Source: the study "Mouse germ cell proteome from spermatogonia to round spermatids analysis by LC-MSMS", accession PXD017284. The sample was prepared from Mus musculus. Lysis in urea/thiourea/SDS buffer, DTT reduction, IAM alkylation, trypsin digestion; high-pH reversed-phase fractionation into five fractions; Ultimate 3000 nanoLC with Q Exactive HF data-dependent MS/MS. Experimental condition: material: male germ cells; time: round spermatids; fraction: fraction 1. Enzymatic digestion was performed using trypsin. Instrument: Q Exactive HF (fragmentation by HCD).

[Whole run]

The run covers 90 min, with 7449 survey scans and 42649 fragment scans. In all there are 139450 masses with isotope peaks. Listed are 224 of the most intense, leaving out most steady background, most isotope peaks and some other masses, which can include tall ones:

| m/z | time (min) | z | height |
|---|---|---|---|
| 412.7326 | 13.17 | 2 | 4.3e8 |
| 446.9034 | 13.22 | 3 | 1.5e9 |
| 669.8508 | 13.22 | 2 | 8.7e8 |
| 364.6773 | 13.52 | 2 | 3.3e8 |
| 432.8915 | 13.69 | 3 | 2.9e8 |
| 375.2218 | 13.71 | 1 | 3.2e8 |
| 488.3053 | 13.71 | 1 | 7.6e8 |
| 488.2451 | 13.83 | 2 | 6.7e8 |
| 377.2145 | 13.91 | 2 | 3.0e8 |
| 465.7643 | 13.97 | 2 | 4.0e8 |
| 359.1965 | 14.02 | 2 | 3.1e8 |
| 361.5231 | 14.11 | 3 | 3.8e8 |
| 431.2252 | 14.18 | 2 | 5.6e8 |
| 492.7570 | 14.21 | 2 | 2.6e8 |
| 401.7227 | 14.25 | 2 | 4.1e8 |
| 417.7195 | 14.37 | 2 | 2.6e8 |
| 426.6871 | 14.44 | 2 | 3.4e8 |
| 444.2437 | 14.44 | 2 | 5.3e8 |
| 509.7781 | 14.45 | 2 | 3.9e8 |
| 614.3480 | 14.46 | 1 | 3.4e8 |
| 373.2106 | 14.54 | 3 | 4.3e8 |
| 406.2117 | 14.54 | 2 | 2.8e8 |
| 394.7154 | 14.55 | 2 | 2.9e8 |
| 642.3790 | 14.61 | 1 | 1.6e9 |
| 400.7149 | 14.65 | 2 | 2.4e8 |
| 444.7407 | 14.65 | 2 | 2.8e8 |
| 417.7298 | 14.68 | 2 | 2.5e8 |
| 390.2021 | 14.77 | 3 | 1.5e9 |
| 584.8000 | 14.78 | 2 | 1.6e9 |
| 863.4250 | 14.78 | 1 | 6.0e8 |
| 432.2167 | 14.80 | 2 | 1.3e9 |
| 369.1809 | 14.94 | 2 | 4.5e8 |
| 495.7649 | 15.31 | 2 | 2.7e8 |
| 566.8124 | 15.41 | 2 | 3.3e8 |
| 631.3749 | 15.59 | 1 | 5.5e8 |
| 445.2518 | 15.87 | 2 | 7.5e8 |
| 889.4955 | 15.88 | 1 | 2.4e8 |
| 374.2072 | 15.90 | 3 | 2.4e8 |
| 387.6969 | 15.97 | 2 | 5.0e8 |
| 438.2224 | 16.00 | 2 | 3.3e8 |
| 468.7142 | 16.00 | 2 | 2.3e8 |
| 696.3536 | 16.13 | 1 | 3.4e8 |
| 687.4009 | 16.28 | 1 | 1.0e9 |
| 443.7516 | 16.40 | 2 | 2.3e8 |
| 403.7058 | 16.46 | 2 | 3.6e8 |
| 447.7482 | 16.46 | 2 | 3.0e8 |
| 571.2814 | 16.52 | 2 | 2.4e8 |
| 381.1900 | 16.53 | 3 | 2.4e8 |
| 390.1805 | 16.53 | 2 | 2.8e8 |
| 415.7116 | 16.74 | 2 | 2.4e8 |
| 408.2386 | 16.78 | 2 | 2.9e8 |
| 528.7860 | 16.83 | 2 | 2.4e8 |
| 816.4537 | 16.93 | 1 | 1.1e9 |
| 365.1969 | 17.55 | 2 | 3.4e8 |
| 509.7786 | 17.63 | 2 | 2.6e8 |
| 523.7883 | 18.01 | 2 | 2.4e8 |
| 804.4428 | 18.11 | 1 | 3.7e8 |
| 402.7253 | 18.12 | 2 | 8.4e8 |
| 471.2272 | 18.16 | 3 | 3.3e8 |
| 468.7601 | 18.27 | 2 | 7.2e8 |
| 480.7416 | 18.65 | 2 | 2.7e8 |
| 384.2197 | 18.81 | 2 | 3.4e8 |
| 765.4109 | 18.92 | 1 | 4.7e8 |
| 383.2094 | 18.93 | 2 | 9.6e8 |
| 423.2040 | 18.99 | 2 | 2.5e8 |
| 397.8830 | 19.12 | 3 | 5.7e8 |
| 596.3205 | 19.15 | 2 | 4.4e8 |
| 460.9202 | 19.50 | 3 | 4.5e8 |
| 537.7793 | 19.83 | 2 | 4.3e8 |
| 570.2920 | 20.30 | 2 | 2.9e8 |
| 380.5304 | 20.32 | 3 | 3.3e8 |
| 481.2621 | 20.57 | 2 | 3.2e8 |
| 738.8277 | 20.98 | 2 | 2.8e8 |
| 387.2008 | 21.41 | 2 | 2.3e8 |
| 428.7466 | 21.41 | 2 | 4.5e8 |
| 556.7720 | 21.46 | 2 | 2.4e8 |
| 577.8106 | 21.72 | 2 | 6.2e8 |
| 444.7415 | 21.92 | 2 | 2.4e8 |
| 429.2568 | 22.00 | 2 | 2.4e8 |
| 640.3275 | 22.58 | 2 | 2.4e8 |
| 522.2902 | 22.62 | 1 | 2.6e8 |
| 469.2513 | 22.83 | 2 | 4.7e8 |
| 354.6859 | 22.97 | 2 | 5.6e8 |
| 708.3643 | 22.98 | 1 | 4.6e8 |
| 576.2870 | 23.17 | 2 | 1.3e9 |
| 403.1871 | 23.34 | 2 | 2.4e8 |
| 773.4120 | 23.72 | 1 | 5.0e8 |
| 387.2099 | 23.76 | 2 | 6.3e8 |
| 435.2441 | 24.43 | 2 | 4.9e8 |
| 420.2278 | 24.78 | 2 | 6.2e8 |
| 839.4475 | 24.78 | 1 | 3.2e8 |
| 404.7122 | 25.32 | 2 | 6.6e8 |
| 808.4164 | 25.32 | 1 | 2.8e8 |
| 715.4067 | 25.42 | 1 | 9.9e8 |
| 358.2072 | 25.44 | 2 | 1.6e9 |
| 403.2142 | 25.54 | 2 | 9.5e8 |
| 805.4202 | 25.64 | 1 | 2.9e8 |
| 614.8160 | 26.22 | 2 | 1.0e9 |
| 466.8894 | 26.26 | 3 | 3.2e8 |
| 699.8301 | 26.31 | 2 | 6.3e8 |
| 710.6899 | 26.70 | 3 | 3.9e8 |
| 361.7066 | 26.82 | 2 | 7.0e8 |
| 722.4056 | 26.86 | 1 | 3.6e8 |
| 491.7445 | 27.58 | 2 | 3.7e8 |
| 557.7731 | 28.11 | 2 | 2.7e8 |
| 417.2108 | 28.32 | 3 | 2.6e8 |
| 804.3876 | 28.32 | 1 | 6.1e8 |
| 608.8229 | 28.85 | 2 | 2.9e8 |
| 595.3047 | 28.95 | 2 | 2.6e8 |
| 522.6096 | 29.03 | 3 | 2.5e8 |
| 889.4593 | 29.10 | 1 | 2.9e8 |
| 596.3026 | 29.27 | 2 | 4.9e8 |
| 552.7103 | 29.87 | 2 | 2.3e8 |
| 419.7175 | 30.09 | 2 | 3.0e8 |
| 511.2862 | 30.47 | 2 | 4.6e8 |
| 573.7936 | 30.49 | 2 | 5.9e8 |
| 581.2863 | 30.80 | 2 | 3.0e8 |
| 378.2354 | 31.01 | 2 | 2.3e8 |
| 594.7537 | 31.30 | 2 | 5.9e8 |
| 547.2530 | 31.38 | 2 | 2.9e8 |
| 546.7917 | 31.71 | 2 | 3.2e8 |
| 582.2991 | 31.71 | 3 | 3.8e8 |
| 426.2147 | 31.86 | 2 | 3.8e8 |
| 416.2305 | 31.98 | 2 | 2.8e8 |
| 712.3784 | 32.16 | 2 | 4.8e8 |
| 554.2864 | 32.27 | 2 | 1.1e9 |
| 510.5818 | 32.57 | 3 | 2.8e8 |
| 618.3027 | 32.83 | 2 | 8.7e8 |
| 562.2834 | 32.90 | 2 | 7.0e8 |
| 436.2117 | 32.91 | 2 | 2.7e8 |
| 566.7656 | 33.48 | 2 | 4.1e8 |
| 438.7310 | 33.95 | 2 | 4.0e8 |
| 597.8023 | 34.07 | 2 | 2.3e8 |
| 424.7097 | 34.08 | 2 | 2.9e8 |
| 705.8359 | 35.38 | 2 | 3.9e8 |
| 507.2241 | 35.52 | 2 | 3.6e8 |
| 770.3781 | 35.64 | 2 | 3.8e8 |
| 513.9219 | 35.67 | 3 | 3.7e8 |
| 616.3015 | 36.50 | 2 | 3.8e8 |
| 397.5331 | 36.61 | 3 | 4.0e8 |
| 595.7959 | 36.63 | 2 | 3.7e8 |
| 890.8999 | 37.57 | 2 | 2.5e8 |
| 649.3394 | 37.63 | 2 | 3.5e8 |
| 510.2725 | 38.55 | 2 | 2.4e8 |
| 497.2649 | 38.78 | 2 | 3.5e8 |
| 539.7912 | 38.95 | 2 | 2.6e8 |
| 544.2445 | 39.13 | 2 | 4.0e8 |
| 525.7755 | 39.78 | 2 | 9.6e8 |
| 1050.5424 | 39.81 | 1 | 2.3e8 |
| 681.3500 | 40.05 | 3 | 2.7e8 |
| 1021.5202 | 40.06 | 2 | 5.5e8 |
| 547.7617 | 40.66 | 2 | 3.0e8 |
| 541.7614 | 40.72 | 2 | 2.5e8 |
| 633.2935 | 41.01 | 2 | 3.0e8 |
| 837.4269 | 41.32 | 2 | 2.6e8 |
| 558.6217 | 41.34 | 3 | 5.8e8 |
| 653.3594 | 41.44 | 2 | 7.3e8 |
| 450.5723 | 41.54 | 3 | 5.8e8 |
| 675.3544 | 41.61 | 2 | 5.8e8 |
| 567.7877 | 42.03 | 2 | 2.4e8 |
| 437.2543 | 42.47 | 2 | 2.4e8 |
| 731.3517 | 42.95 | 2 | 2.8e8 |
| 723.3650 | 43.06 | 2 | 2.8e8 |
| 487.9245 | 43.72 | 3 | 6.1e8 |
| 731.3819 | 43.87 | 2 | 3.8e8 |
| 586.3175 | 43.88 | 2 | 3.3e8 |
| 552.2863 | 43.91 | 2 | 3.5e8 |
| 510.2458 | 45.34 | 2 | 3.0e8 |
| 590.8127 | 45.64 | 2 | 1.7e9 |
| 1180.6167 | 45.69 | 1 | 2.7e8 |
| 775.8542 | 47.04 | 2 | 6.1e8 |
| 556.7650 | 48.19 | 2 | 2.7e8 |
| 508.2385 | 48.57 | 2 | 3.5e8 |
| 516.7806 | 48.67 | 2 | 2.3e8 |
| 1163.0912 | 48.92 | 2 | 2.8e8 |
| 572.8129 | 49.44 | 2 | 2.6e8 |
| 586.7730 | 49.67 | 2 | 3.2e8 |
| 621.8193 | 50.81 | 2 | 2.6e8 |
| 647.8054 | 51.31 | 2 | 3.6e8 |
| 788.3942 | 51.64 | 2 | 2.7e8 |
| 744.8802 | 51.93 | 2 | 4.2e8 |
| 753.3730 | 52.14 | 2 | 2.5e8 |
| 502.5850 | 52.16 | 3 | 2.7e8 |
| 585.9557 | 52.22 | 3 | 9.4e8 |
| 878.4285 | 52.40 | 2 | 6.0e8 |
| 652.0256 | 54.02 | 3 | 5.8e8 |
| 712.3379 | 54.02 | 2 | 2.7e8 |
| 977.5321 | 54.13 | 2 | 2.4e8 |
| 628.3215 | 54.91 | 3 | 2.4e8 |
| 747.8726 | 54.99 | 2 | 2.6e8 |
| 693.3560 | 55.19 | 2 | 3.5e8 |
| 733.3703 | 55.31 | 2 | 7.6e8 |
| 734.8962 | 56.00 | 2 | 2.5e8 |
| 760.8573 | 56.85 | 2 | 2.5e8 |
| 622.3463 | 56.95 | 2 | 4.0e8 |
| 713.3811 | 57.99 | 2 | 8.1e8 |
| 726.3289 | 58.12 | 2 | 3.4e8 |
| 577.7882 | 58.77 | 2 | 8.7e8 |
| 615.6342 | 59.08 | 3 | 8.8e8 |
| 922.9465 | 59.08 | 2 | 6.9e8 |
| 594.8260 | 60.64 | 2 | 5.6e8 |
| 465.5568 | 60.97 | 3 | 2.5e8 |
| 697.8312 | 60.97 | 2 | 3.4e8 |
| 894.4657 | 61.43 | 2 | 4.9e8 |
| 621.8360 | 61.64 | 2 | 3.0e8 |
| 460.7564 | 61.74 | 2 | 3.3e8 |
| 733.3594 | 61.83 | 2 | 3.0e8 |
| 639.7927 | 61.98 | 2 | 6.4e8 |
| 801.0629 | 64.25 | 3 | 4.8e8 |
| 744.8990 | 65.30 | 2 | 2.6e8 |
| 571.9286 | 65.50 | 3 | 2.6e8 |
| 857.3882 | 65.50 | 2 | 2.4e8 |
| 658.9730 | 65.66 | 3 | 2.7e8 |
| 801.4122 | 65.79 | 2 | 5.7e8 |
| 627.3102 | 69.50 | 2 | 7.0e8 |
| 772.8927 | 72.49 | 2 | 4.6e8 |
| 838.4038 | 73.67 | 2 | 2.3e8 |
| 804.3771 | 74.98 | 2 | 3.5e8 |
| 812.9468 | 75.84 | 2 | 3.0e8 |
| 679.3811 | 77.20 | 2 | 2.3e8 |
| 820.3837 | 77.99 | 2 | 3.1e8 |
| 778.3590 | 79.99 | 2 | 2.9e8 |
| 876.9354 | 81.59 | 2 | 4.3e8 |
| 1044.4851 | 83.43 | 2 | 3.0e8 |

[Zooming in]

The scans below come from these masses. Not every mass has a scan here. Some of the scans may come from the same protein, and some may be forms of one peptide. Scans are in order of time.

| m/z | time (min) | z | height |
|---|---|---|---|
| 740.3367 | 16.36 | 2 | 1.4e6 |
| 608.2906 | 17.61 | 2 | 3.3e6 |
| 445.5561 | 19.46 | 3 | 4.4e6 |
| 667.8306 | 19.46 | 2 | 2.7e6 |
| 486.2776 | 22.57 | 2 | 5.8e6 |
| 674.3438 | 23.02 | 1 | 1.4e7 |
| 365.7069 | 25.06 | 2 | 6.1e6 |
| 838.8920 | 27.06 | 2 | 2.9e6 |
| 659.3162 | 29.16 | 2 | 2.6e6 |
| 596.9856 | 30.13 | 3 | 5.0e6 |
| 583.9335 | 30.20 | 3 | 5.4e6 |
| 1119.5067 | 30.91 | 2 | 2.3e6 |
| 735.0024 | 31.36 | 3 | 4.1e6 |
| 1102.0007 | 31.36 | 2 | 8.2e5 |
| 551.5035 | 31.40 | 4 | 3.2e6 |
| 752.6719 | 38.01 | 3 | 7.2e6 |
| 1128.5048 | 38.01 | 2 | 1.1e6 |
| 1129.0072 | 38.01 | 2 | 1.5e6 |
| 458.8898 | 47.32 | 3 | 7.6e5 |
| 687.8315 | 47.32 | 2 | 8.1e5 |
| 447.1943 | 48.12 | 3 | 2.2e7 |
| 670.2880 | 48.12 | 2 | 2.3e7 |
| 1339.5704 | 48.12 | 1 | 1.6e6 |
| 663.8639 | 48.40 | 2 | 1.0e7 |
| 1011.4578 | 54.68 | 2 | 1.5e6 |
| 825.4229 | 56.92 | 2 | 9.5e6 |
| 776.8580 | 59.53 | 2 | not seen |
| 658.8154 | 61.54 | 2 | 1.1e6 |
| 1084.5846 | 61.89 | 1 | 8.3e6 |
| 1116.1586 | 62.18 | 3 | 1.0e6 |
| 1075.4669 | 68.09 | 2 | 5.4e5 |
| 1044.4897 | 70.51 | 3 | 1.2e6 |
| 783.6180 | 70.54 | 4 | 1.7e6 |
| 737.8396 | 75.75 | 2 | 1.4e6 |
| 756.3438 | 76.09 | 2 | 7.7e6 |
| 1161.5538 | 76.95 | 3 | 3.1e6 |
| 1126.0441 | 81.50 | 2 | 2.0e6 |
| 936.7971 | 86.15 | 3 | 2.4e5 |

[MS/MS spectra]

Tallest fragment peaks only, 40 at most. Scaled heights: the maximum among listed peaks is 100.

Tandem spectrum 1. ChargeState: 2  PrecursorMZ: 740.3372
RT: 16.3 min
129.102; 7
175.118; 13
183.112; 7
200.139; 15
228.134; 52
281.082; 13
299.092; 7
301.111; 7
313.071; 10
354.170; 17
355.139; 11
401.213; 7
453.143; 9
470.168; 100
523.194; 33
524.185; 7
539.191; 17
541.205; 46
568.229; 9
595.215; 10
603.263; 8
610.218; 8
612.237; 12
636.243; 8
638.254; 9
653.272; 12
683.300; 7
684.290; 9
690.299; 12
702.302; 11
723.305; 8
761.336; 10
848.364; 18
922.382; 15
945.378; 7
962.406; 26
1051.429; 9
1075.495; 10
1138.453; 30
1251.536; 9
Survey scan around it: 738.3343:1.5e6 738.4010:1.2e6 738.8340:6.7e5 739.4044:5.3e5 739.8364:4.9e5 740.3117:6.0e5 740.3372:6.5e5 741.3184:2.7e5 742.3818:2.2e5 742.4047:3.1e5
Peak annotations:
* 175.12 = y1
* 603.26 = y5
* 690.30 = y6
* 761.34 = y7
* 848.36 = y8
* 945.38 = y9-NH3
* 962.41 = y9
* 1075.50 = y10
Best candidate: ASGSTLNSASGNC(+57.02)PR as its M+1 isotope
Confidence: very high
Protein: DDB1- and CUL4-associated factor 5 (Dcaf5, Q80T85)

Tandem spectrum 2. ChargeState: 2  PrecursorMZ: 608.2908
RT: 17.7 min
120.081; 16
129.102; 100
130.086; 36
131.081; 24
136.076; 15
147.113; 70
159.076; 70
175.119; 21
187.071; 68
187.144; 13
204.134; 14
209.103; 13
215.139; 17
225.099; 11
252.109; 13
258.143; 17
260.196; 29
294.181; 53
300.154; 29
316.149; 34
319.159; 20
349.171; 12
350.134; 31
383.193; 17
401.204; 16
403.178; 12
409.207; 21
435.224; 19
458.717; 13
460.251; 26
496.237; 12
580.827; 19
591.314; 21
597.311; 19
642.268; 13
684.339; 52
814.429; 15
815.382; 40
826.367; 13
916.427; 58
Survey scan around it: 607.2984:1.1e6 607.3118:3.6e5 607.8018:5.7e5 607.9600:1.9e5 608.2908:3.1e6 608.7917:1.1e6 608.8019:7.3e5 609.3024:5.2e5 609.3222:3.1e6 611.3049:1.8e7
Peak annotations:
* 129.10 = y1-H2O
* 130.09 = y1-NH3
* 147.11 = y1
* 159.08 = a2
* 187.07 = b2
* 187.14 = int(LT-CO)
* 215.14 = int(LT)
* 225.10 = int(SH)
* 252.11 = int(HN)
* 258.14 = y2-NH3
* 300.15 = b3
* 383.19 = b4-H2O
* 401.20 = b4
* 458.72 = y8 2+
* 460.25 = y4
* 597.31 = y5
* 684.34 = y6
* 815.38 = y7
* 916.43 = y8
Best candidate: DALTMSHNAQK
Confidence: very high
Protein: Transmembrane protein 177 (Tmem177, Q8BPE4)

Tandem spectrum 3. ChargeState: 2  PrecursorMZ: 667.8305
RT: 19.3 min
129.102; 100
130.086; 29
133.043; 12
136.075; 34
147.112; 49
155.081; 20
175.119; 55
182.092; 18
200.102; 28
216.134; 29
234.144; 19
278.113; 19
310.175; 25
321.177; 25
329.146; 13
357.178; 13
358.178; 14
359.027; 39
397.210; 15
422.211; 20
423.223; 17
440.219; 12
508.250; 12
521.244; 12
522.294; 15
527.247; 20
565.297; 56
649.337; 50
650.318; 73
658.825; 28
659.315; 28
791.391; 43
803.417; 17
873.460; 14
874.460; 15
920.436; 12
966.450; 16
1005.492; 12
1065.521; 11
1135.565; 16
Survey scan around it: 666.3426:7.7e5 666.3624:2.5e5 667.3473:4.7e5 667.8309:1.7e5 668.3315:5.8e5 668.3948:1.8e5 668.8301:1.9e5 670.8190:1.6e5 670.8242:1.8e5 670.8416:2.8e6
Peak annotations:
* 129.10 = y1-H2O
* 130.09 = y1-NH3
* 147.11 = y1
* 182.09 = b2-H2O
* 200.10 = b2
* 216.13 = y2-H2O
* 234.14 = y2
* 321.18 = y3
* 527.25 = b5-NH3
* 565.30 = y5
* 658.83 = parent-H2O 2+
* 659.32 = parent-NH3 2+
* 791.39 = y7
* 920.44 = y8
* 1135.57 = y10
Best candidate: QASKEPEPFSSK
Confidence: very high
Protein: Uncharacterized protein CXorf49 homolog (Q9D454)

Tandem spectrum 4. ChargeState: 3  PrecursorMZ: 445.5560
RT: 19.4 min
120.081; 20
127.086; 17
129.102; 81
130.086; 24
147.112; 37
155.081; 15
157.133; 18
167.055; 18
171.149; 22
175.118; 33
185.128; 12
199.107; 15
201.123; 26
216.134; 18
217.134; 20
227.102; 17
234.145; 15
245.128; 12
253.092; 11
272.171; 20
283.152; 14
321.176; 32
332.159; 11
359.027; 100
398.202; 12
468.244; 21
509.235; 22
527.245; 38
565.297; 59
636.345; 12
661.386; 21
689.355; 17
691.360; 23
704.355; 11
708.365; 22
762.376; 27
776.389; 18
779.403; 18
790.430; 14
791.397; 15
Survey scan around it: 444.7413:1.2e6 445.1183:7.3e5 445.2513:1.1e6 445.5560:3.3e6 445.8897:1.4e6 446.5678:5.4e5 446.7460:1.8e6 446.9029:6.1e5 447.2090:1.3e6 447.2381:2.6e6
The same neutral mass as scan 3, at another charge and at about the same time. Recurring here: that scan's y1, y2, y3, y5 and y7.
Peak annotations:
* 120.08 = F immonium
* 129.10 = y1-H2O
* 130.09 = y1-NH3
* 147.11 = y1
* 216.13 = y2-H2O
* 234.15 = y2
* 283.15 = y5 2+
* 321.18 = y3
* 332.16 = int(PFS)
* 398.20 = b4-NH3
* 468.24 = y4
* 527.25 = b5-NH3
* 565.30 = y5
* 791.40 = y7
Best candidate: QASKEPEPFSSK
Confidence: very high
Protein: Uncharacterized protein CXorf49 homolog (Q9D454)

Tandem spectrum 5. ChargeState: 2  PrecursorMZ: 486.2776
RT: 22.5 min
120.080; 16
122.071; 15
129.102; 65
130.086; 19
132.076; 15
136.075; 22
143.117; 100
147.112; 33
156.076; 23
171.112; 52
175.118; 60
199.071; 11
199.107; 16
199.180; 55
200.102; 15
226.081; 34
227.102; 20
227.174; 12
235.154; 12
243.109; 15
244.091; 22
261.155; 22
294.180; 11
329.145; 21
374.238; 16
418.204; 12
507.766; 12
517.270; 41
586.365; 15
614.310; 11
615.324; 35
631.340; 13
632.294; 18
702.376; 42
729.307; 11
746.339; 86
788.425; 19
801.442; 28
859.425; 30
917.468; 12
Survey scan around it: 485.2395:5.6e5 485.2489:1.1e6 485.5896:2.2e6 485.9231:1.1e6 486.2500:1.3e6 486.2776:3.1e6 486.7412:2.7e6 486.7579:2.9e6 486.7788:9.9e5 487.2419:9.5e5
Peak annotations:
* 129.10 = y1-H2O
* 130.09 = y1-NH3
* 143.12 = a2
* 147.11 = y1
* 171.11 = b2
* 261.16 = y2
* 329.15 = int(AQE)
* 374.24 = y3
* 614.31 = y5-NH3
* 631.34 = y5
* 702.38 = y6
* 801.44 = y7
Best candidate: AVVAQELNK
Confidence: very high
Protein: Sorting nexin-19 (Snx19, Q6P4T1)
Probable co-eluting peptide: ILNDVQDR (2+), giving y1 175.12, b2 227.17, y3 418.20, y4 517.27, y5 632.29, y6 746.34, y7 859.43

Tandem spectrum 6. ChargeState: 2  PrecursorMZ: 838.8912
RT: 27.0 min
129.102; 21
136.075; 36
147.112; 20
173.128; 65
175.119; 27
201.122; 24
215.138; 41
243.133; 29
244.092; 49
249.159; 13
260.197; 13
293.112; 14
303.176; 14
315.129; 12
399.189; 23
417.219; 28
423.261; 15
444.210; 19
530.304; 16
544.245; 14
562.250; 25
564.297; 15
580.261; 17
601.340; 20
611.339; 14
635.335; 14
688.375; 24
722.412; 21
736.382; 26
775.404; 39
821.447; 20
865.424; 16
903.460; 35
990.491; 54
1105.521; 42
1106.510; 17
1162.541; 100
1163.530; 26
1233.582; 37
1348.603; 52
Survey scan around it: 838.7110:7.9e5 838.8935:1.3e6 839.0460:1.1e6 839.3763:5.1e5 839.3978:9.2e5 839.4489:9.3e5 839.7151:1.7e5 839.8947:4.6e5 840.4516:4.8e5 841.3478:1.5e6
Peak annotations:
* 173.13 = a2
* 175.12 = y1
* 201.12 = b2
* 244.09 = int(QD)
* 303.18 = y2
* 315.13 = int(QDA)
* 417.22 = y3
* 444.21 = b4
* 530.30 = y4
* 601.34 = y5
* 688.38 = y6
* 775.40 = y7
* 903.46 = y8
* 990.49 = y9
* 1105.52 = y10
* 1162.54 = y11
* 1233.58 = y12
* 1348.60 = y13
Best candidate: SLQDAGN(+0.98)SQSSALNQR
Confidence: very high
Protein: Uncharacterized protein CXorf49 homolog (Q9D454)

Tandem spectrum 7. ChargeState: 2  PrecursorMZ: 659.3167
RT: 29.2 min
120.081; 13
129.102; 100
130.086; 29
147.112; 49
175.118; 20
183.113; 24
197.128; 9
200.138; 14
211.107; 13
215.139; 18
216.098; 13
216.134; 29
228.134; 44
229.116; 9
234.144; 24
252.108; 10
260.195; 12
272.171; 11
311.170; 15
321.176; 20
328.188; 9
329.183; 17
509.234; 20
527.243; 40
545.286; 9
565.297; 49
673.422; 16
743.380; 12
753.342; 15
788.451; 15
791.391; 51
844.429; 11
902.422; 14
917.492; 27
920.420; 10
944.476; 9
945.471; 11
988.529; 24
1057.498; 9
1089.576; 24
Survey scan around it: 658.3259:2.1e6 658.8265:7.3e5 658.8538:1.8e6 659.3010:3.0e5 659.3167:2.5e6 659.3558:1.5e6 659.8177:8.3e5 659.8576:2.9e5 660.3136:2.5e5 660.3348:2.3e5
Against scan 4, the neutral mass is about 17.03 Da lighter. The peaks in common include scan 4's y1, y2, y3, y5 and y7.
Peak annotations:
* 120.08 = F immonium
* 129.10 = y1-H2O
* 130.09 = y1-NH3
* 147.11 = y1
* 216.13 = y2-H2O
* 234.14 = y2
* 321.18 = y3
* 509.23 = b5-H2O
* 527.24 = b5
* 565.30 = y5
* 753.34 = b7
* 791.39 = y7
* 902.42 = y8-H2O
Best candidate: (-17.03)-QASKEPEPFSSK
Confidence: very high
Protein: Uncharacterized protein CXorf49 homolog (Q9D454)

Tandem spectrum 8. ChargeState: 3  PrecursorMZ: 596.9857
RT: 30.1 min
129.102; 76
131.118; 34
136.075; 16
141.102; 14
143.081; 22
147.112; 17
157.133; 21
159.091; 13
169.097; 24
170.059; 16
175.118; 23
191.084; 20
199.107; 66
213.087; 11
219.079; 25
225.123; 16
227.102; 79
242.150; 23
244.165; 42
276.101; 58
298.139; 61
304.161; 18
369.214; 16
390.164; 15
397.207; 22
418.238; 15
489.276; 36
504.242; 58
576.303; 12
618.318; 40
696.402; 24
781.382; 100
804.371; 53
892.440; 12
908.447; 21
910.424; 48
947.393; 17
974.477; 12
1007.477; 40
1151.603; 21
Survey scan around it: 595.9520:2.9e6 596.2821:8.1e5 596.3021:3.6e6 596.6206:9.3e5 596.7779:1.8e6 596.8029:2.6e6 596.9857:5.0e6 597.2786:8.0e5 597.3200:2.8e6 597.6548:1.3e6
Peak annotations:
* 129.10 = y1-H2O
* 147.11 = y1
* 225.12 = b2-NH3
* 242.15 = b2
* 244.17 = y2
* 576.30 = y10 2+
* 696.40 = y6
* 1151.60 = y10
Best candidate: IQPAEVPDKDPQQVPK
Confidence: high
Protein: Sorting nexin-19 (Snx19, Q6P4T1)

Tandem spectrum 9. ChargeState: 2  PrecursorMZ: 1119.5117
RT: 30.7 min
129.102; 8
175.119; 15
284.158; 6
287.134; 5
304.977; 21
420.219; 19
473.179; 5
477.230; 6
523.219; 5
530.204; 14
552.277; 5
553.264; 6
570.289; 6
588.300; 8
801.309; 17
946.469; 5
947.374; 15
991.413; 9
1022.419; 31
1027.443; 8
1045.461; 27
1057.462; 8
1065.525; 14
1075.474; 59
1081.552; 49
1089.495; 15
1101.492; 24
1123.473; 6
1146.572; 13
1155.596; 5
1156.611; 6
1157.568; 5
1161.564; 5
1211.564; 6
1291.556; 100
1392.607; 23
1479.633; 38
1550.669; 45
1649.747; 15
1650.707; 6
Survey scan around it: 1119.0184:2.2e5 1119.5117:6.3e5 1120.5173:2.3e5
Peak annotations:
* 175.12 = y1
* 284.16 = b3-H2O
* 287.13 = int(TNA)
* 420.22 = y4
* 570.29 = b6-H2O
* 588.30 = b6
* 1022.42 = y9
* 1123.47 = y10
* 1291.56 = y12
* 1392.61 = y13
* 1479.63 = y14
* 1550.67 = y15
* 1649.75 = y16
Best candidate: VTTTNAVASTPATPTC(+57.02)EDASSR as its M+1 isotope
Confidence: high
Protein: DDB1- and CUL4-associated factor 5 (Dcaf5, Q80T85)

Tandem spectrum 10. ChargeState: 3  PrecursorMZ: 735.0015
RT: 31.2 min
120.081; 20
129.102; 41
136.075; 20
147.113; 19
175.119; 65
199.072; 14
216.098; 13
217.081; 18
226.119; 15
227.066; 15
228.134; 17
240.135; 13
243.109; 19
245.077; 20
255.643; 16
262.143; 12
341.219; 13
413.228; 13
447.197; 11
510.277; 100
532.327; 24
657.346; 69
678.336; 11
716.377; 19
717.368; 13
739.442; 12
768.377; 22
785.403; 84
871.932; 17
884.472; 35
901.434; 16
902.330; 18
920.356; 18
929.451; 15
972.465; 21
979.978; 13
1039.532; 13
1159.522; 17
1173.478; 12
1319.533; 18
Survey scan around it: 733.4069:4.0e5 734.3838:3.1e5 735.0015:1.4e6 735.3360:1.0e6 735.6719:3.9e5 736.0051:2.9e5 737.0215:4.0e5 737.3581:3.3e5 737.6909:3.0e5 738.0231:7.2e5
Peak annotations:
* 120.08 = F immonium
* 175.12 = y1
* 216.10 = int(SQ)
* 217.08 = a2
* 227.07 = b2-H2O
* 228.13 = int(QV)
* 245.08 = b2
* 255.64 = y4 2+
* 413.23 = y3
* 510.28 = y4
* 657.35 = y5
* 768.38 = y6-NH3
* 785.40 = y6
* 871.93 = y15 2+
* 884.47 = y7
* 920.36 = b8
* 929.45 = y16 2+
* 1319.53 = b12
Best candidate: EDTDSTRDPSSQVQFPTHR
Confidence: very high
Protein: Uncharacterized protein CXorf49 homolog (Q9D454)

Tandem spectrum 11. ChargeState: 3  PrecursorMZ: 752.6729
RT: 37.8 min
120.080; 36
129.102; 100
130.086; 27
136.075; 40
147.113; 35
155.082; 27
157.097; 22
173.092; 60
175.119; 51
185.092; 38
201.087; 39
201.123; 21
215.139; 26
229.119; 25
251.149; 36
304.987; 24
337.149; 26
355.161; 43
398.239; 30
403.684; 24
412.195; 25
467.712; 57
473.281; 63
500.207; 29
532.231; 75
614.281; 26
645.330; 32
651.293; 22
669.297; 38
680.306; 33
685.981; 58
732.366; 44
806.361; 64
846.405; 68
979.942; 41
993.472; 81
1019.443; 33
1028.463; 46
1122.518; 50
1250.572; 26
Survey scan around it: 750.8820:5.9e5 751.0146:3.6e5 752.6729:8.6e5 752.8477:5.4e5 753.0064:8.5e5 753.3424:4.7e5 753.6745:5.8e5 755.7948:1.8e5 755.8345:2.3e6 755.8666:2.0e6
Peak annotations:
* 120.08 = F immonium
* 173.09 = a2
* 175.12 = y1
* 201.09 = b2
* 201.12 = int(DI-CO)
* 229.12 = int(DI)
* 473.28 = y4
* 645.33 = y6
* 669.30 = int(PPC(+57.02)QSV)
* 685.98 = y18 3+
* 732.37 = y7
* 846.41 = y8
* 979.94 = y17 2+
* 993.47 = y9
* 1028.46 = y18 2+
* 1122.52 = y10
* 1250.57 = y11
Best candidate: AEPPC(+57.02)QSVHQEFNSGDINAR
Confidence: very high
Protein: Uncharacterized protein CXorf49 homolog (Q9D454)

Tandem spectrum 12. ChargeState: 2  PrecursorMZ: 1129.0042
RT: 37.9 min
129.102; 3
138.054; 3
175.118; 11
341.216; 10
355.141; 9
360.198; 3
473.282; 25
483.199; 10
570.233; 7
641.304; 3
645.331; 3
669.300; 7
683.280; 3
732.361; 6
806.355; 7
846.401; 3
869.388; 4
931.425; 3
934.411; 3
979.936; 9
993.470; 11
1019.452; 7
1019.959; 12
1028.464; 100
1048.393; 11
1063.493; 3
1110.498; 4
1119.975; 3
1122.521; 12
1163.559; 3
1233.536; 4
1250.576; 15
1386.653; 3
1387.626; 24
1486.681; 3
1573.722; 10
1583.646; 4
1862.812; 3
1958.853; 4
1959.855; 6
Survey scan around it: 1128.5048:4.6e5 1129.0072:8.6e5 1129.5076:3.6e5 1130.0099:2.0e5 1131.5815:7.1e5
Peak annotations:
* 175.12 = y1
* 355.14 = int(PPC(+57.02))
* 360.20 = y3
* 473.28 = y4
* 483.20 = int(PPC(+57.02)Q)
* 570.23 = int(PPC(+57.02)QS)
* 645.33 = y6
* 669.30 = int(PPC(+57.02)QSV)
* 683.28 = b6
* 732.36 = y7
* 806.36 = b14 2+
* 846.40 = y8
* 869.39 = b8
* 931.43 = y16 2+
* 979.94 = y17 2+
* 993.47 = y9
* 1019.45 = y18-H2O 2+
* 1019.96 = y18-NH3 2+
* 1028.46 = y18 2+
* 1119.98 = parent-NH3 2+
* 1122.52 = y10
* 1233.54 = y11-NH3
* 1250.58 = y11
* 1387.63 = y12
* 1486.68 = y13
* 1573.72 = y14
* 1958.85 = y17
* 1959.86 = y17 M+1
Best candidate: AEPPC(+57.02)QSVHQEFNSGDINAR as its M+1 isotope
Confidence: very high
Protein: Uncharacterized protein CXorf49 homolog (Q9D454)

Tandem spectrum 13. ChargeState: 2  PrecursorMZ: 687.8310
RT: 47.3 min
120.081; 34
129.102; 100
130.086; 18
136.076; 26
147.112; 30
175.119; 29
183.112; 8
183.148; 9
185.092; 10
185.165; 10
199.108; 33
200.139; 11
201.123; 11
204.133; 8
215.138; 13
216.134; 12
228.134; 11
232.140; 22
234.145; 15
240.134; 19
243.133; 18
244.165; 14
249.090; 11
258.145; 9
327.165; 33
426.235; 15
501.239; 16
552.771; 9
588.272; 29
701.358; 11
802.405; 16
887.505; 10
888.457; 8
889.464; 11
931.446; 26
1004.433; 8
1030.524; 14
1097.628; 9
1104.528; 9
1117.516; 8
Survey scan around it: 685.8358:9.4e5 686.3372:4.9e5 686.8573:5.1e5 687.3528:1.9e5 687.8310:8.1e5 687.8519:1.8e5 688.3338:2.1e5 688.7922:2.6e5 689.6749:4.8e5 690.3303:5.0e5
Peak annotations:
* 120.08 = F immonium
* 129.10 = y1-H2O
* 130.09 = y1-NH3
* 136.08 = Y immonium
* 147.11 = y1
* 216.13 = y2-H2O
* 234.15 = y2
* 240.13 = b2-H2O
* 258.15 = b2
* 1004.43 = y8
* 1117.52 = y9
Best candidate: KELYEEAFMSK
Confidence: high
Protein: Four and a half LIM domains protein 5 (Fhl5, Q9WTX7)

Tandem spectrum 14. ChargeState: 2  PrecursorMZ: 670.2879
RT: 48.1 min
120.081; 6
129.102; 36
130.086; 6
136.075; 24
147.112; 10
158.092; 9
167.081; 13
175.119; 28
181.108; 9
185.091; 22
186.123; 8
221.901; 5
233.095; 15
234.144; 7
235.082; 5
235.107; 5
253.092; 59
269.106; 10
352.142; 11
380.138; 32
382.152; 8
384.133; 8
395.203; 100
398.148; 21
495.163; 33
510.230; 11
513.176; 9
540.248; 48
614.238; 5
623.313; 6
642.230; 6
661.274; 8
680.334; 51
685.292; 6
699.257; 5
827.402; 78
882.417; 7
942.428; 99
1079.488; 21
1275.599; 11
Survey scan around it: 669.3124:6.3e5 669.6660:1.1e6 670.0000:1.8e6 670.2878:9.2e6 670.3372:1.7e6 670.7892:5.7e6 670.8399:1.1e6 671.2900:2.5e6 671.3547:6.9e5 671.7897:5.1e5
Peak annotations:
* 120.08 = F immonium
* 136.08 = Y immonium
* 158.09 = y1-NH3
* 175.12 = y1
* 233.10 = a2
* 253.09 = int(HD)
* 269.11 = int(MH)
* 380.14 = b3-H2O
* 384.13 = int(MHD)
* 395.20 = y3
* 398.15 = b3
* 495.16 = b4-H2O
* 510.23 = y4
* 513.18 = b4
* 540.25 = y9 2+
* 623.31 = y5
* 642.23 = b5-H2O
* 680.33 = y6
* 699.26 = b6-H2O
* 827.40 = y7
* 942.43 = y8
* 1079.49 = y9
Best candidate: EMHDFGLDGYR
Confidence: very high
Protein: Sperm acrosome membrane-associated protein 3 (Spaca3, Q9D9X8)

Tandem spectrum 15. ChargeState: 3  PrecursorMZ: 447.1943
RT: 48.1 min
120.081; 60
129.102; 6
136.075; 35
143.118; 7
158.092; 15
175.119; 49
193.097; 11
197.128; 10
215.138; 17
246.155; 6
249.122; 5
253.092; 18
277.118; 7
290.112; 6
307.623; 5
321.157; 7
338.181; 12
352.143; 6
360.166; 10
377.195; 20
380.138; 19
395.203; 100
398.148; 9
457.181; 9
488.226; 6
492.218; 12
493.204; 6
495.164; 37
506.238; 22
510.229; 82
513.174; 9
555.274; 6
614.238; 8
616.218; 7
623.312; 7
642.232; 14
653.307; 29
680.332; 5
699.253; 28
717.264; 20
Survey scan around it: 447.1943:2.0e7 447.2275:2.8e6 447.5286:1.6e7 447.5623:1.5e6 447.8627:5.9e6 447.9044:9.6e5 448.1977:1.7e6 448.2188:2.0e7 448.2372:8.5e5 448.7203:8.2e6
The same neutral mass as scan 14, in a different charge state and at about the same time. Shared peaks include scan 14's b3, b4, y1, y3, y4, y5 and y6.
Peak annotations:
* 120.08 = F immonium
* 136.08 = Y immonium
* 158.09 = y1-NH3
* 175.12 = y1
* 253.09 = int(HD)
* 321.16 = y2-NH3
* 338.18 = y2
* 377.20 = y3-H2O
* 380.14 = b3-H2O
* 395.20 = y3
* 398.15 = b3
* 457.18 = int(HDFG)
* 492.22 = y4-H2O
* 493.20 = y4-NH3
* 495.16 = b4-H2O
* 510.23 = y4
* 513.17 = b4
* 623.31 = y5
* 642.23 = b5-H2O
* 680.33 = y6
* 699.25 = b6-H2O
* 717.26 = b6
Best candidate: EMHDFGLDGYR
Confidence: very high
Protein: Sperm acrosome membrane-associated protein 3 (Spaca3, Q9D9X8)

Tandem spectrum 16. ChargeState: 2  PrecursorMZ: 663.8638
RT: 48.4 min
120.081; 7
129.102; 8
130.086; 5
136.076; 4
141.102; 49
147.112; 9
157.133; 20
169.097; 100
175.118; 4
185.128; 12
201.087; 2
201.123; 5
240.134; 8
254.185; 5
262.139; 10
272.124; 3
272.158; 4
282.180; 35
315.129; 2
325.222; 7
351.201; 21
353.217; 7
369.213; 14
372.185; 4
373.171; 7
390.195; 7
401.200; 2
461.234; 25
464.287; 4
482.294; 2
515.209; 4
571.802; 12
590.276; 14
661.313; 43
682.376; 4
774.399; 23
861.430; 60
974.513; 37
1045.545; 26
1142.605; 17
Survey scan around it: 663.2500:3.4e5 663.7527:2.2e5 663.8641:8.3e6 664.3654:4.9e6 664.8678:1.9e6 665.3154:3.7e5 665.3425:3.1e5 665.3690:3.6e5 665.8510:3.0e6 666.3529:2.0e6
Peak annotations:
* 129.10 = y1-H2O
* 130.09 = y1-NH3
* 141.10 = int(AP-CO)
* 147.11 = y1
* 157.13 = a2
* 169.10 = int(AP)
* 185.13 = b2
* 201.09 = int(AE)
* 201.12 = int(LS)
* 240.13 = int(APA)
* 254.19 = a3
* 262.14 = y2
* 272.12 = int(AEA)
* 272.16 = int(ALS)
* 282.18 = b3
* 315.13 = int(AQD)
* 325.22 = a4
* 353.22 = b4
* 369.21 = int(PALS)
* 372.19 = y3-H2O
* 373.17 = y3-NH3
* 390.20 = y3
* 401.20 = int(SIAE)
* 461.23 = y4
* 482.29 = int(PALSI)
* 571.80 = y11 2+
* 590.28 = y5
* 661.31 = y6
* 774.40 = y7
* 861.43 = y8
* 974.51 = y9
* 1045.55 = y10
* 1142.61 = y11
Best candidate: IAPALSIAEAQDK
Confidence: very high
Protein: Sorting nexin-19 (Snx19, Q6P4T1)

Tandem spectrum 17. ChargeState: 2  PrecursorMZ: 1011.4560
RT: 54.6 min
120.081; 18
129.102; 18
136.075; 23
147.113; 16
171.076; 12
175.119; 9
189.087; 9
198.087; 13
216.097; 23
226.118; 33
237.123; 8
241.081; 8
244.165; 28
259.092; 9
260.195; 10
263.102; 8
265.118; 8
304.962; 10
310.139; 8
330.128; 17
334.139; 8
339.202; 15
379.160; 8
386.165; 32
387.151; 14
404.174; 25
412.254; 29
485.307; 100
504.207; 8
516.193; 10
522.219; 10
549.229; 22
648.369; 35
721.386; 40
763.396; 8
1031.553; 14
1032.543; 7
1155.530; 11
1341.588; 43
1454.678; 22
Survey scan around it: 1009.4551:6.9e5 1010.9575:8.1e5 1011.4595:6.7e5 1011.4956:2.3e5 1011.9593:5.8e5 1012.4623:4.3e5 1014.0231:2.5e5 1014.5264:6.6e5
Peak annotations:
* 129.10 = y1-H2O
* 136.08 = Y immonium
* 147.11 = y1
* 171.08 = b2-H2O
* 189.09 = b2
* 198.09 = int(TN-H2O)
* 216.10 = int(TN)
* 226.12 = int(PQ)
* 237.12 = int(TY-CO)
* 260.20 = y2
* 265.12 = int(TY)
* 339.20 = int(PQI)
* 379.16 = int(NTY)
* 386.17 = b4-H2O
* 387.15 = b4-NH3
* 404.17 = b4
* 485.31 = y4
* 504.21 = int(DYPQ)
* 549.23 = b5-H2O
* 648.37 = y5
* 763.40 = y6
* 1155.53 = y9
* 1341.59 = y11
* 1454.68 = y12
Best candidate: STNTYIGEDNYDYPQIK as its M+1 isotope
Confidence: very high
Protein: DDB1- and CUL4-associated factor 5 (Dcaf5, Q80T85)

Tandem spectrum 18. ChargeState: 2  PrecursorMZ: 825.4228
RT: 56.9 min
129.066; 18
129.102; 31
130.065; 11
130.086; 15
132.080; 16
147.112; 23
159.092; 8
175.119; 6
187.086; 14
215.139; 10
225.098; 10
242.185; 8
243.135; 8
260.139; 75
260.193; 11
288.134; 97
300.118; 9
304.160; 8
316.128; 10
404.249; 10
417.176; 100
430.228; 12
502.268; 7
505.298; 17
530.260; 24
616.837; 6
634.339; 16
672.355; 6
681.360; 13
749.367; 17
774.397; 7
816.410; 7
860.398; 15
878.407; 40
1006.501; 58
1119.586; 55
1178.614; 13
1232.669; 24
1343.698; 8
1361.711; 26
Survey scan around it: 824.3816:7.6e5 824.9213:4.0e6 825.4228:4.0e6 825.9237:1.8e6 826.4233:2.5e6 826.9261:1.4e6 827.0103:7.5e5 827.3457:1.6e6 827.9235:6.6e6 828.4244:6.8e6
Peak annotations:
* 129.10 = y1-H2O
* 130.09 = y1-NH3
* 147.11 = y1
* 159.09 = W immonium
* 215.14 = int(EI-CO)
* 242.19 = y2-H2O
* 243.14 = int(EI)
* 260.14 = a2
* 260.19 = y2
* 288.13 = b2
* 316.13 = int(WE)
* 404.25 = y4
* 417.18 = b3
* 502.27 = a4
* 505.30 = y5
* 530.26 = b4
* 616.84 = y11 2+
* 634.34 = y6
* 672.36 = y12-H2O 2+
* 681.36 = y12 2+
* 749.37 = y7
* 774.40 = y13 2+
* 816.41 = parent-NH3 2+
* 860.40 = y8-H2O
* 878.41 = y8
* 1006.50 = y9
* 1119.59 = y10
* 1232.67 = y11
* 1343.70 = y12-H2O
* 1361.71 = y12
Best candidate: TWEILKEDETGSLK as its M+1 isotope
Confidence: very high
Protein: General transcription factor IIH subunit 2 (Gtf2h2, Q9JIB4)

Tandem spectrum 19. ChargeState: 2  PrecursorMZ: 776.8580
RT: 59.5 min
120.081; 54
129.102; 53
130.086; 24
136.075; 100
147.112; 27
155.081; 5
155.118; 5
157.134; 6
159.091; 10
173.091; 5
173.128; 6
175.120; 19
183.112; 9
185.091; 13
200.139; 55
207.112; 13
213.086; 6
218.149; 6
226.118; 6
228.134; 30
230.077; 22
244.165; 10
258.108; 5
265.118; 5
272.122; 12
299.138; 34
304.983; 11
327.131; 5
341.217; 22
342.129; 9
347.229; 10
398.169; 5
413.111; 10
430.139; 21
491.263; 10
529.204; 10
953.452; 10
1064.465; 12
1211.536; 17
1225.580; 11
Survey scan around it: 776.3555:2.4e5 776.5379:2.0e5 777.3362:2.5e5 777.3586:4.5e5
Peak annotations:
* 120.08 = F immonium
* 129.10 = y1-H2O
* 130.09 = y1-NH3
* 136.08 = Y immonium
* 147.11 = y1
* 185.09 = b2-H2O
* 272.12 = b3-H2O
* 398.17 = int(SFY)
* 953.45 = y9
Best candidate: TTSFYSGFSEVAEK
Confidence: low
Alternatives: PDENDKAFQC(+57.02)LSK as its M+1 isotope [very low]
The fragments do not clearly separate these candidates.
Protein: AT-rich interactive domain-containing protein 4B (Arid4b, A2CG63), if the peptide is right

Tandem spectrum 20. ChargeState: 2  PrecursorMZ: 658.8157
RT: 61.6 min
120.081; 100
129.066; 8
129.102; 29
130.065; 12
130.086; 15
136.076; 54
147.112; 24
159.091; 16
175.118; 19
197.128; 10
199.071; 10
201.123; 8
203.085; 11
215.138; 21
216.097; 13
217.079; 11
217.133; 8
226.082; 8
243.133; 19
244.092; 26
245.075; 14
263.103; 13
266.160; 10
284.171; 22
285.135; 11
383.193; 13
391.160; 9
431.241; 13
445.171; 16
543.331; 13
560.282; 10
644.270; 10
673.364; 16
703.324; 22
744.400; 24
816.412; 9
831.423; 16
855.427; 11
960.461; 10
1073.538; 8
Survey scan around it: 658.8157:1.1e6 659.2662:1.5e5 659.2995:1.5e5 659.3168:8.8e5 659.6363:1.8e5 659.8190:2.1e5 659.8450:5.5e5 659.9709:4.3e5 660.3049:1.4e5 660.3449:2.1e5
Peak annotations:
* 120.08 = F immonium
* 129.10 = y1-H2O
* 130.09 = y1-NH3
* 147.11 = y1
* 266.16 = y2-H2O
* 284.17 = y2
* 391.16 = int(FDQ)
* 431.24 = y3
* 445.17 = b4
* 560.28 = y4
* 644.27 = b6
* 673.36 = y5
* 744.40 = y6
* 855.43 = y7-NH3
Best candidate: (-17.03)-QAFDQALEFHK
Confidence: very high
Protein: AT-rich interactive domain-containing protein 4B (Arid4b, A2CG63)

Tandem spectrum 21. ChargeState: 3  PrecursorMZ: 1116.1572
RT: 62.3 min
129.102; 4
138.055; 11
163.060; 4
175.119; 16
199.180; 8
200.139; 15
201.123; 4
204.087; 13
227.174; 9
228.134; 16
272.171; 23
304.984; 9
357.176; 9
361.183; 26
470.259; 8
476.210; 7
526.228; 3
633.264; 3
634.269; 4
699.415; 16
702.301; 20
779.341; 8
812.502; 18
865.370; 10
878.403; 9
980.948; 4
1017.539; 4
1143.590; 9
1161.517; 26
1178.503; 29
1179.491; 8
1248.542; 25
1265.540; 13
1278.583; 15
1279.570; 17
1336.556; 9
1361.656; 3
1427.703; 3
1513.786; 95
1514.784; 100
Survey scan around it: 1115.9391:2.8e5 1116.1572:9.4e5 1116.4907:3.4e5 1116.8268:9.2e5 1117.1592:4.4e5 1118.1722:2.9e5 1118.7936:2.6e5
Peak annotations:
* 175.12 = y1
* 200.14 = a2
* 228.13 = b2
* 361.18 = y3
* 476.21 = y4
* 526.23 = b5-NH3
* 633.26 = y11 2+
* 702.30 = y6
* 865.37 = y7
* 1178.50 = y10
* 1265.54 = y11
* 1336.56 = y12
Best candidate: NLNNSNLFSPVNHDSEDLASPSEYPEN(+0.98)GER
Confidence: high
Protein: Nuclear pore complex protein Nup98-Nup96 (Nup98, Q6PFD9)

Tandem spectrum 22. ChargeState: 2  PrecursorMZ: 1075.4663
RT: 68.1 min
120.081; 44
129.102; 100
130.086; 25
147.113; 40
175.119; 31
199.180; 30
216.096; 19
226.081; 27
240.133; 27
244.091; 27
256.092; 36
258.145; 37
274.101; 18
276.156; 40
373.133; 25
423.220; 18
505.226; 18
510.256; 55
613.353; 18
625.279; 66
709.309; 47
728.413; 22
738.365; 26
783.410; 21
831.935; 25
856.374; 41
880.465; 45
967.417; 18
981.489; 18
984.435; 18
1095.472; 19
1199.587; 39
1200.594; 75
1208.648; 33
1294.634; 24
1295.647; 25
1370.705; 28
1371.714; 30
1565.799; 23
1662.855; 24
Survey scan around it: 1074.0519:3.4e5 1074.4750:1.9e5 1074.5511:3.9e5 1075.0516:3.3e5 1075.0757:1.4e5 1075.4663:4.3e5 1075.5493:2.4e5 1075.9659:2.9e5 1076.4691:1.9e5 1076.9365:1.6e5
Peak annotations:
* 120.08 = F immonium
* 129.10 = y1-H2O
* 130.09 = y1-NH3
* 147.11 = y1
* 256.09 = b3-H2O
* 258.15 = y2-H2O
* 274.10 = b3
* 276.16 = y2
* 505.23 = y4
* 709.31 = y6
* 856.37 = y7
* 967.42 = y17 2+
* 984.44 = y8
* 1095.47 = y9-NH3
Best candidate: DTGFSQDSSLQQFGFNDEK
Confidence: high
Protein: Protein phosphatase 6, regulatory subunit 3 (Ppp6r3, A0A286YCG3)

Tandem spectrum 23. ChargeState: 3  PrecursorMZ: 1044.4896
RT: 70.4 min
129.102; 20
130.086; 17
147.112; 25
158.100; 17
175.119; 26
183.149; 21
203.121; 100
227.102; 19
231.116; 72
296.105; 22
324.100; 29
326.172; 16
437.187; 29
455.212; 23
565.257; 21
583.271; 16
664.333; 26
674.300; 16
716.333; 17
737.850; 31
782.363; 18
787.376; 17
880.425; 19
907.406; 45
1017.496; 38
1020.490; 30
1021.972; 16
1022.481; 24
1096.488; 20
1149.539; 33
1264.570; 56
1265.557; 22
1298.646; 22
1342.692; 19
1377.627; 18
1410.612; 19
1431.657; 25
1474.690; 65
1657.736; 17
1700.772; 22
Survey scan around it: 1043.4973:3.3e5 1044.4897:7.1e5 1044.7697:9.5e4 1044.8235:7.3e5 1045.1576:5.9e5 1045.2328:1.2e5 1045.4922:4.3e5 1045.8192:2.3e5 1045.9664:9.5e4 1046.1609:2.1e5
Peak annotations:
* 175.12 = y1
* 203.12 = a2
* 227.10 = int(EP)
* 231.12 = b2
* 326.17 = int(PLD)
* 455.21 = int(EPLD)
* 565.26 = y4
* 664.33 = y5
* 716.33 = b13 2+
* 737.85 = y12 2+
* 880.43 = b8
* 907.41 = y7
* 1017.50 = b9
* 1020.49 = y8
* 1149.54 = y9
* 1264.57 = y10
* 1377.63 = y11
* 1431.66 = b13
* 1474.69 = y12
* 1657.74 = b15
* 1700.77 = y14
Best candidate: MVIGENVHHPTSEPEPLDELNEVQMMR
Confidence: very high
Protein: Uncharacterized protein CXorf49 homolog (Q9D454)

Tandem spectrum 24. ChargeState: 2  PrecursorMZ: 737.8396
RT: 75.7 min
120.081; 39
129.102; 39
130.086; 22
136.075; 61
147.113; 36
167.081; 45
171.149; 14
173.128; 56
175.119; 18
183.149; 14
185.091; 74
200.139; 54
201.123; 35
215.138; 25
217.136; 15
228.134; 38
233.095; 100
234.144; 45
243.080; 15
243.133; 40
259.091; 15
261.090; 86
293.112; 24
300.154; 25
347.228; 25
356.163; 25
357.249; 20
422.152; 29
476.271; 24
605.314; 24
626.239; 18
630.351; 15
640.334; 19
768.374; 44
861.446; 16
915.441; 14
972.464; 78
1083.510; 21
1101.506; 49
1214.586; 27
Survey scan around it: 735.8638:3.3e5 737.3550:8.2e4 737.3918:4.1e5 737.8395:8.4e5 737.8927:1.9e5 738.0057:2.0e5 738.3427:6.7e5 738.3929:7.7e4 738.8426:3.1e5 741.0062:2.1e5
Peak annotations:
* 120.08 = F immonium
* 129.10 = y1-H2O
* 130.09 = y1-NH3
* 136.08 = Y immonium
* 147.11 = y1
* 173.13 = int(IS-CO)
* 201.12 = int(IS)
* 215.14 = int(LE-CO)
* 233.10 = a2
* 234.14 = y2
* 243.08 = b2-H2O
* 243.13 = int(LE)
* 259.09 = int(EE)
* 261.09 = b2
* 293.11 = int(YE)
* 300.15 = int(LEG)
* 347.23 = y3
* 356.16 = b3-H2O
* 422.15 = int(YEE)
* 476.27 = y4
* 605.31 = y5
* 768.37 = y6
* 915.44 = y7
* 972.46 = y8
* 1101.51 = y9
* 1214.59 = y10
Best candidate: EMLEGFYEEISK
Confidence: very high
Protein: FH1/FH2 domain-containing protein 1 (Fhod1, Q6P9Q4)

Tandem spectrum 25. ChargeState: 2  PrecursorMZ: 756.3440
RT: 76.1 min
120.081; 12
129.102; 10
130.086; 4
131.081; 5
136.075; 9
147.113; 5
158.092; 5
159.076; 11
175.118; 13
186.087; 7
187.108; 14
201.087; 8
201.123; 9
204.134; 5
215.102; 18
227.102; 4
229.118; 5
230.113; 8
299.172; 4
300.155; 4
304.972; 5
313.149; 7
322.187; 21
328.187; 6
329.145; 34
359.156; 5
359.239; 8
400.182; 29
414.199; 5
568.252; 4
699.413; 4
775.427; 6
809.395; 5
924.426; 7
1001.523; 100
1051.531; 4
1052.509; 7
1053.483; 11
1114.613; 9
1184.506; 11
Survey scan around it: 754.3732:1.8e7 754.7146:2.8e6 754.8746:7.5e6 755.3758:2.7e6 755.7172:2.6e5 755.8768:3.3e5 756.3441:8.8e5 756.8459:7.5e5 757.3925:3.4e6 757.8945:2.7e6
Peak annotations:
* 120.08 = F immonium
* 158.09 = y1-NH3
* 175.12 = y1
* 187.11 = a2
* 215.10 = b2
* 322.19 = y2
* 328.19 = b3
* 568.25 = y4
* 809.40 = y6
* 924.43 = y7
* 1184.51 = y9
Best candidate: VDIMEN(+0.98)QIMDFR
Confidence: very high
Protein: Glutathione S-transferase Mu 5 (Gstm5, P48774)

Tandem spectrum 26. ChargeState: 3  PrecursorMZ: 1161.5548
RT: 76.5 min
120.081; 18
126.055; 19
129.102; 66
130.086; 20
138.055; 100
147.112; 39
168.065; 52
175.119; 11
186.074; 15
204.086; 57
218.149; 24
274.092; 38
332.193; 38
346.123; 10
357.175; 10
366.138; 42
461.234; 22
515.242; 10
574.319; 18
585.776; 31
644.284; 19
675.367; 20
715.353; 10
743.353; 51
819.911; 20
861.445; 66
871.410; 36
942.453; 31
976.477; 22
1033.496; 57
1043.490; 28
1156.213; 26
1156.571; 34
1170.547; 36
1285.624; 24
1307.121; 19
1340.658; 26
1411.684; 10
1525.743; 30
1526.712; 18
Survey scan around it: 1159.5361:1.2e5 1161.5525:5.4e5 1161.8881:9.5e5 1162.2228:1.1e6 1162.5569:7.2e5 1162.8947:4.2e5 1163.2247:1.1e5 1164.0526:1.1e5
Peak annotations: nothing assigned
Best candidate: no reliable match

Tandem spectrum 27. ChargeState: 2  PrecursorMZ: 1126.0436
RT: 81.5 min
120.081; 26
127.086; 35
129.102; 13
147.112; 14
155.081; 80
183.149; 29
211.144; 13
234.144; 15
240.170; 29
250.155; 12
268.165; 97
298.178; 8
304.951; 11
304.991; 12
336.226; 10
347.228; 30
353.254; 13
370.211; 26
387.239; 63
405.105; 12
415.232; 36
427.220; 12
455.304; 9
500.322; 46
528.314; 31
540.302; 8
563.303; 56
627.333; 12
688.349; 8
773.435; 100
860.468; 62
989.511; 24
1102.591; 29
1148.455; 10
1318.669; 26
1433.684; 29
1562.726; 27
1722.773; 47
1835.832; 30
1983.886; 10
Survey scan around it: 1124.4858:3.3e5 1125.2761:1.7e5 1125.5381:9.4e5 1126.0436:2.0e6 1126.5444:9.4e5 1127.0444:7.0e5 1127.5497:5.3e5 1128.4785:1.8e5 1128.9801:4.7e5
Peak annotations:
* 120.08 = F immonium
* 127.09 = a2
* 129.10 = y1-H2O
* 147.11 = y1
* 155.08 = b2
* 183.15 = int(PL-CO)
* 211.14 = int(PL)
* 234.14 = y2
* 240.17 = a3
* 250.16 = b3-H2O
* 268.17 = b3
* 347.23 = y3
* 387.24 = a4
* 405.11 = int(C(+57.02)ED)
* 415.23 = b4
* 427.22 = int(LESP)
* 500.32 = a5
* 528.31 = b5
* 540.30 = int(PLSEL)
* 563.30 = y5
* 627.33 = int(PLSELS)
* 688.35 = b6
* 773.44 = y7
* 860.47 = y8
* 989.51 = y9
* 1102.59 = y10
* 1318.67 = y12
* 1433.68 = y13
* 1562.73 = y14
* 1722.77 = y15
* 1835.83 = y16
Best candidate: GPLFLC(+57.02)EDSELESPLSELSK as its M+1 isotope
Confidence: very high
Protein: Sorting nexin-19 (Snx19, Q6P4T1)

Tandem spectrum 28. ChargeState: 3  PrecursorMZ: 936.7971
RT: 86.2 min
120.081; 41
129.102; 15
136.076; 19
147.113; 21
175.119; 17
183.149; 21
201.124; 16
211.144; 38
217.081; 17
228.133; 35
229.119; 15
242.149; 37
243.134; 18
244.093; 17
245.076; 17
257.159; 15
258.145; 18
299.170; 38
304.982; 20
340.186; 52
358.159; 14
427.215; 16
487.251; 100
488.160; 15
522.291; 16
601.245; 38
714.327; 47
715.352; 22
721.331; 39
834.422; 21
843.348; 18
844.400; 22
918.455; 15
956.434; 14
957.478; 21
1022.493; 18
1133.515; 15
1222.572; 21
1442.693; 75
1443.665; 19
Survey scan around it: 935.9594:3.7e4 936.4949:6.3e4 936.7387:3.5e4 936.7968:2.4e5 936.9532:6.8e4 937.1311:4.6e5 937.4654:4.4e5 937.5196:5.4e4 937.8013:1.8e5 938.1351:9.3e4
Peak annotations:
* 129.10 = y1-H2O
* 147.11 = y1
* 217.08 = a2
* 242.15 = int(GAL)
* 244.09 = int(DGA)
* 245.08 = b2
* 257.16 = y2-H2O
* 258.15 = y2-NH3
* 340.19 = int(PIE)
* 358.16 = int(LED)
* 427.22 = int(PIES)
* 487.25 = y4
* 488.16 = b5
* 601.25 = b6
* 714.33 = b7
* 715.35 = y6
* 844.40 = y7
* 957.48 = y8
* 1442.69 = y12
Best candidate: DEDGALILPIESLPMQELEDLPDQK
Confidence: high
Protein: Cilia- and flagella-associated protein 65 (Cfap65, Q3V0B4)

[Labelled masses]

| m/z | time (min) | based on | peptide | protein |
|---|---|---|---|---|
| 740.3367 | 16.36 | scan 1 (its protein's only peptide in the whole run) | ASGSTLNSASGNC(+57.02)PR as its M+1 isotope | Dcaf5 (rests on one peptide) |
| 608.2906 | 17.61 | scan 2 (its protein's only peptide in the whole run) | DALTMSHNAQK | Tmem177 (rests on one peptide) |
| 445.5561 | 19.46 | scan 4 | QASKEPEPFSSK | Uncharacterized protein CXorf49 homolog (Q9D454) |
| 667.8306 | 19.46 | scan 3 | QASKEPEPFSSK | Uncharacterized protein CXorf49 homolog (Q9D454) |
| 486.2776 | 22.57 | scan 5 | AVVAQELNK | Snx19 |
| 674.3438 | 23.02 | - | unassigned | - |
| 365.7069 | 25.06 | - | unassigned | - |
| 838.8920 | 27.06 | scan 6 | SLQDAGN(+0.98)SQSSALNQR | Uncharacterized protein CXorf49 homolog (Q9D454) |
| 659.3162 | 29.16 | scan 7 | (-17.03)-QASKEPEPFSSK | Uncharacterized protein CXorf49 homolog (Q9D454) |
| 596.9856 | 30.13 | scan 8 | IQPAEVPDKDPQQVPK | Snx19 |
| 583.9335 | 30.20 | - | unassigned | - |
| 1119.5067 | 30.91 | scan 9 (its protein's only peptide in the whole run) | VTTTNAVASTPATPTC(+57.02)EDASSR as its M+1 isotope | Dcaf5 (rests on one peptide) |
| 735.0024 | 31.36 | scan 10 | EDTDSTRDPSSQVQFPTHR | Uncharacterized protein CXorf49 homolog (Q9D454) |
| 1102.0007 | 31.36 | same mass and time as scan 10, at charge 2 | EDTDSTRDPSSQVQFPTHR | Uncharacterized protein CXorf49 homolog (Q9D454) |
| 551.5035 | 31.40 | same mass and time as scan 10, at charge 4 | EDTDSTRDPSSQVQFPTHR | Uncharacterized protein CXorf49 homolog (Q9D454) |
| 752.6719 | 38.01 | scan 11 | AEPPC(+57.02)QSVHQEFNSGDINAR | Uncharacterized protein CXorf49 homolog (Q9D454) |
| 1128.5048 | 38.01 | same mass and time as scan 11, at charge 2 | AEPPC(+57.02)QSVHQEFNSGDINAR | Uncharacterized protein CXorf49 homolog (Q9D454) |
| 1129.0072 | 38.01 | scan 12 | AEPPC(+57.02)QSVHQEFNSGDINAR as its M+1 isotope | Uncharacterized protein CXorf49 homolog (Q9D454) |
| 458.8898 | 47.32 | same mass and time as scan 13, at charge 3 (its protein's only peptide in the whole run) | KELYEEAFMSK | Fhl5 (rests on one peptide) |
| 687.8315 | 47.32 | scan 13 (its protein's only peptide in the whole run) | KELYEEAFMSK | Fhl5 (rests on one peptide) |
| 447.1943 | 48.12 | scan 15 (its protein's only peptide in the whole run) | EMHDFGLDGYR | Spaca3 (rests on one peptide) |
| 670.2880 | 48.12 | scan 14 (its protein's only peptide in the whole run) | EMHDFGLDGYR | Spaca3 (rests on one peptide) |
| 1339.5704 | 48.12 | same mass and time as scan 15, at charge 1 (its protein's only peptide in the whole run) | EMHDFGLDGYR | Spaca3 (rests on one peptide) |
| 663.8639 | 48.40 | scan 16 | IAPALSIAEAQDK | Snx19 |
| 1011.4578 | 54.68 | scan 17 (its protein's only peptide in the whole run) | STNTYIGEDNYDYPQIK as its M+1 isotope | Dcaf5 (rests on one peptide) |
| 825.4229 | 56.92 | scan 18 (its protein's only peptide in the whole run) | TWEILKEDETGSLK as its M+1 isotope | Gtf2h2 (rests on one peptide) |
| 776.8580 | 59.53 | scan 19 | TTSFYSGFSEVAEK (uncertain) | Arid4b, if the peptide is right |
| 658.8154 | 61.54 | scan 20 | (-17.03)-QAFDQALEFHK | Arid4b |
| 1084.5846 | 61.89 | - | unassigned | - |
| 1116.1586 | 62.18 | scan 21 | NLNNSNLFSPVNHDSEDLASPSEYPEN(+0.98)GER | Nup98 |
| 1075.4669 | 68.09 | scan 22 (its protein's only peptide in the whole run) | DTGFSQDSSLQQFGFNDEK | Ppp6r3 (rests on one peptide) |
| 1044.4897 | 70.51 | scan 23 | MVIGENVHHPTSEPEPLDELNEVQMMR | Uncharacterized protein CXorf49 homolog (Q9D454) |
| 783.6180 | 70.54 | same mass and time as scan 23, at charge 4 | MVIGENVHHPTSEPEPLDELNEVQMMR | Uncharacterized protein CXorf49 homolog (Q9D454) |
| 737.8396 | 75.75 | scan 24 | EMLEGFYEEISK | Fhod1 |
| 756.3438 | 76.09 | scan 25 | VDIMEN(+0.98)QIMDFR | Gstm5 |
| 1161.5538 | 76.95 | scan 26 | unassigned | - |
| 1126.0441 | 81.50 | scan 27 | GPLFLC(+57.02)EDSELESPLSELSK as its M+1 isotope | Snx19 |
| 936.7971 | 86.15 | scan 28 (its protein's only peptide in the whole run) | DEDGALILPIESLPMQELEDLPDQK | Cfap65 (rests on one peptide) |

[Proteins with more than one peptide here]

- Scans 1, 9 and 17: 3 peptides of DDB1- and CUL4-associated factor 5 (Dcaf5, Q80T85). These scans cover residues 488-509, 605-621 and 804-818 of its 946 residues.
- Scans 3, 4, 6, 7, 10, 11, 12 and 23: 5 peptides of Uncharacterized protein CXorf49 homolog (Q9D454). These scans cover residues 177-203, 262-273 and 392-446 of its 513 residues.
- Scans 5, 8, 16 and 27: 4 peptides of Sorting nexin-19 (Snx19, Q6P4T1). These scans cover residues 367-386, 737-749, 782-797 and 808-816 of its 997 residues.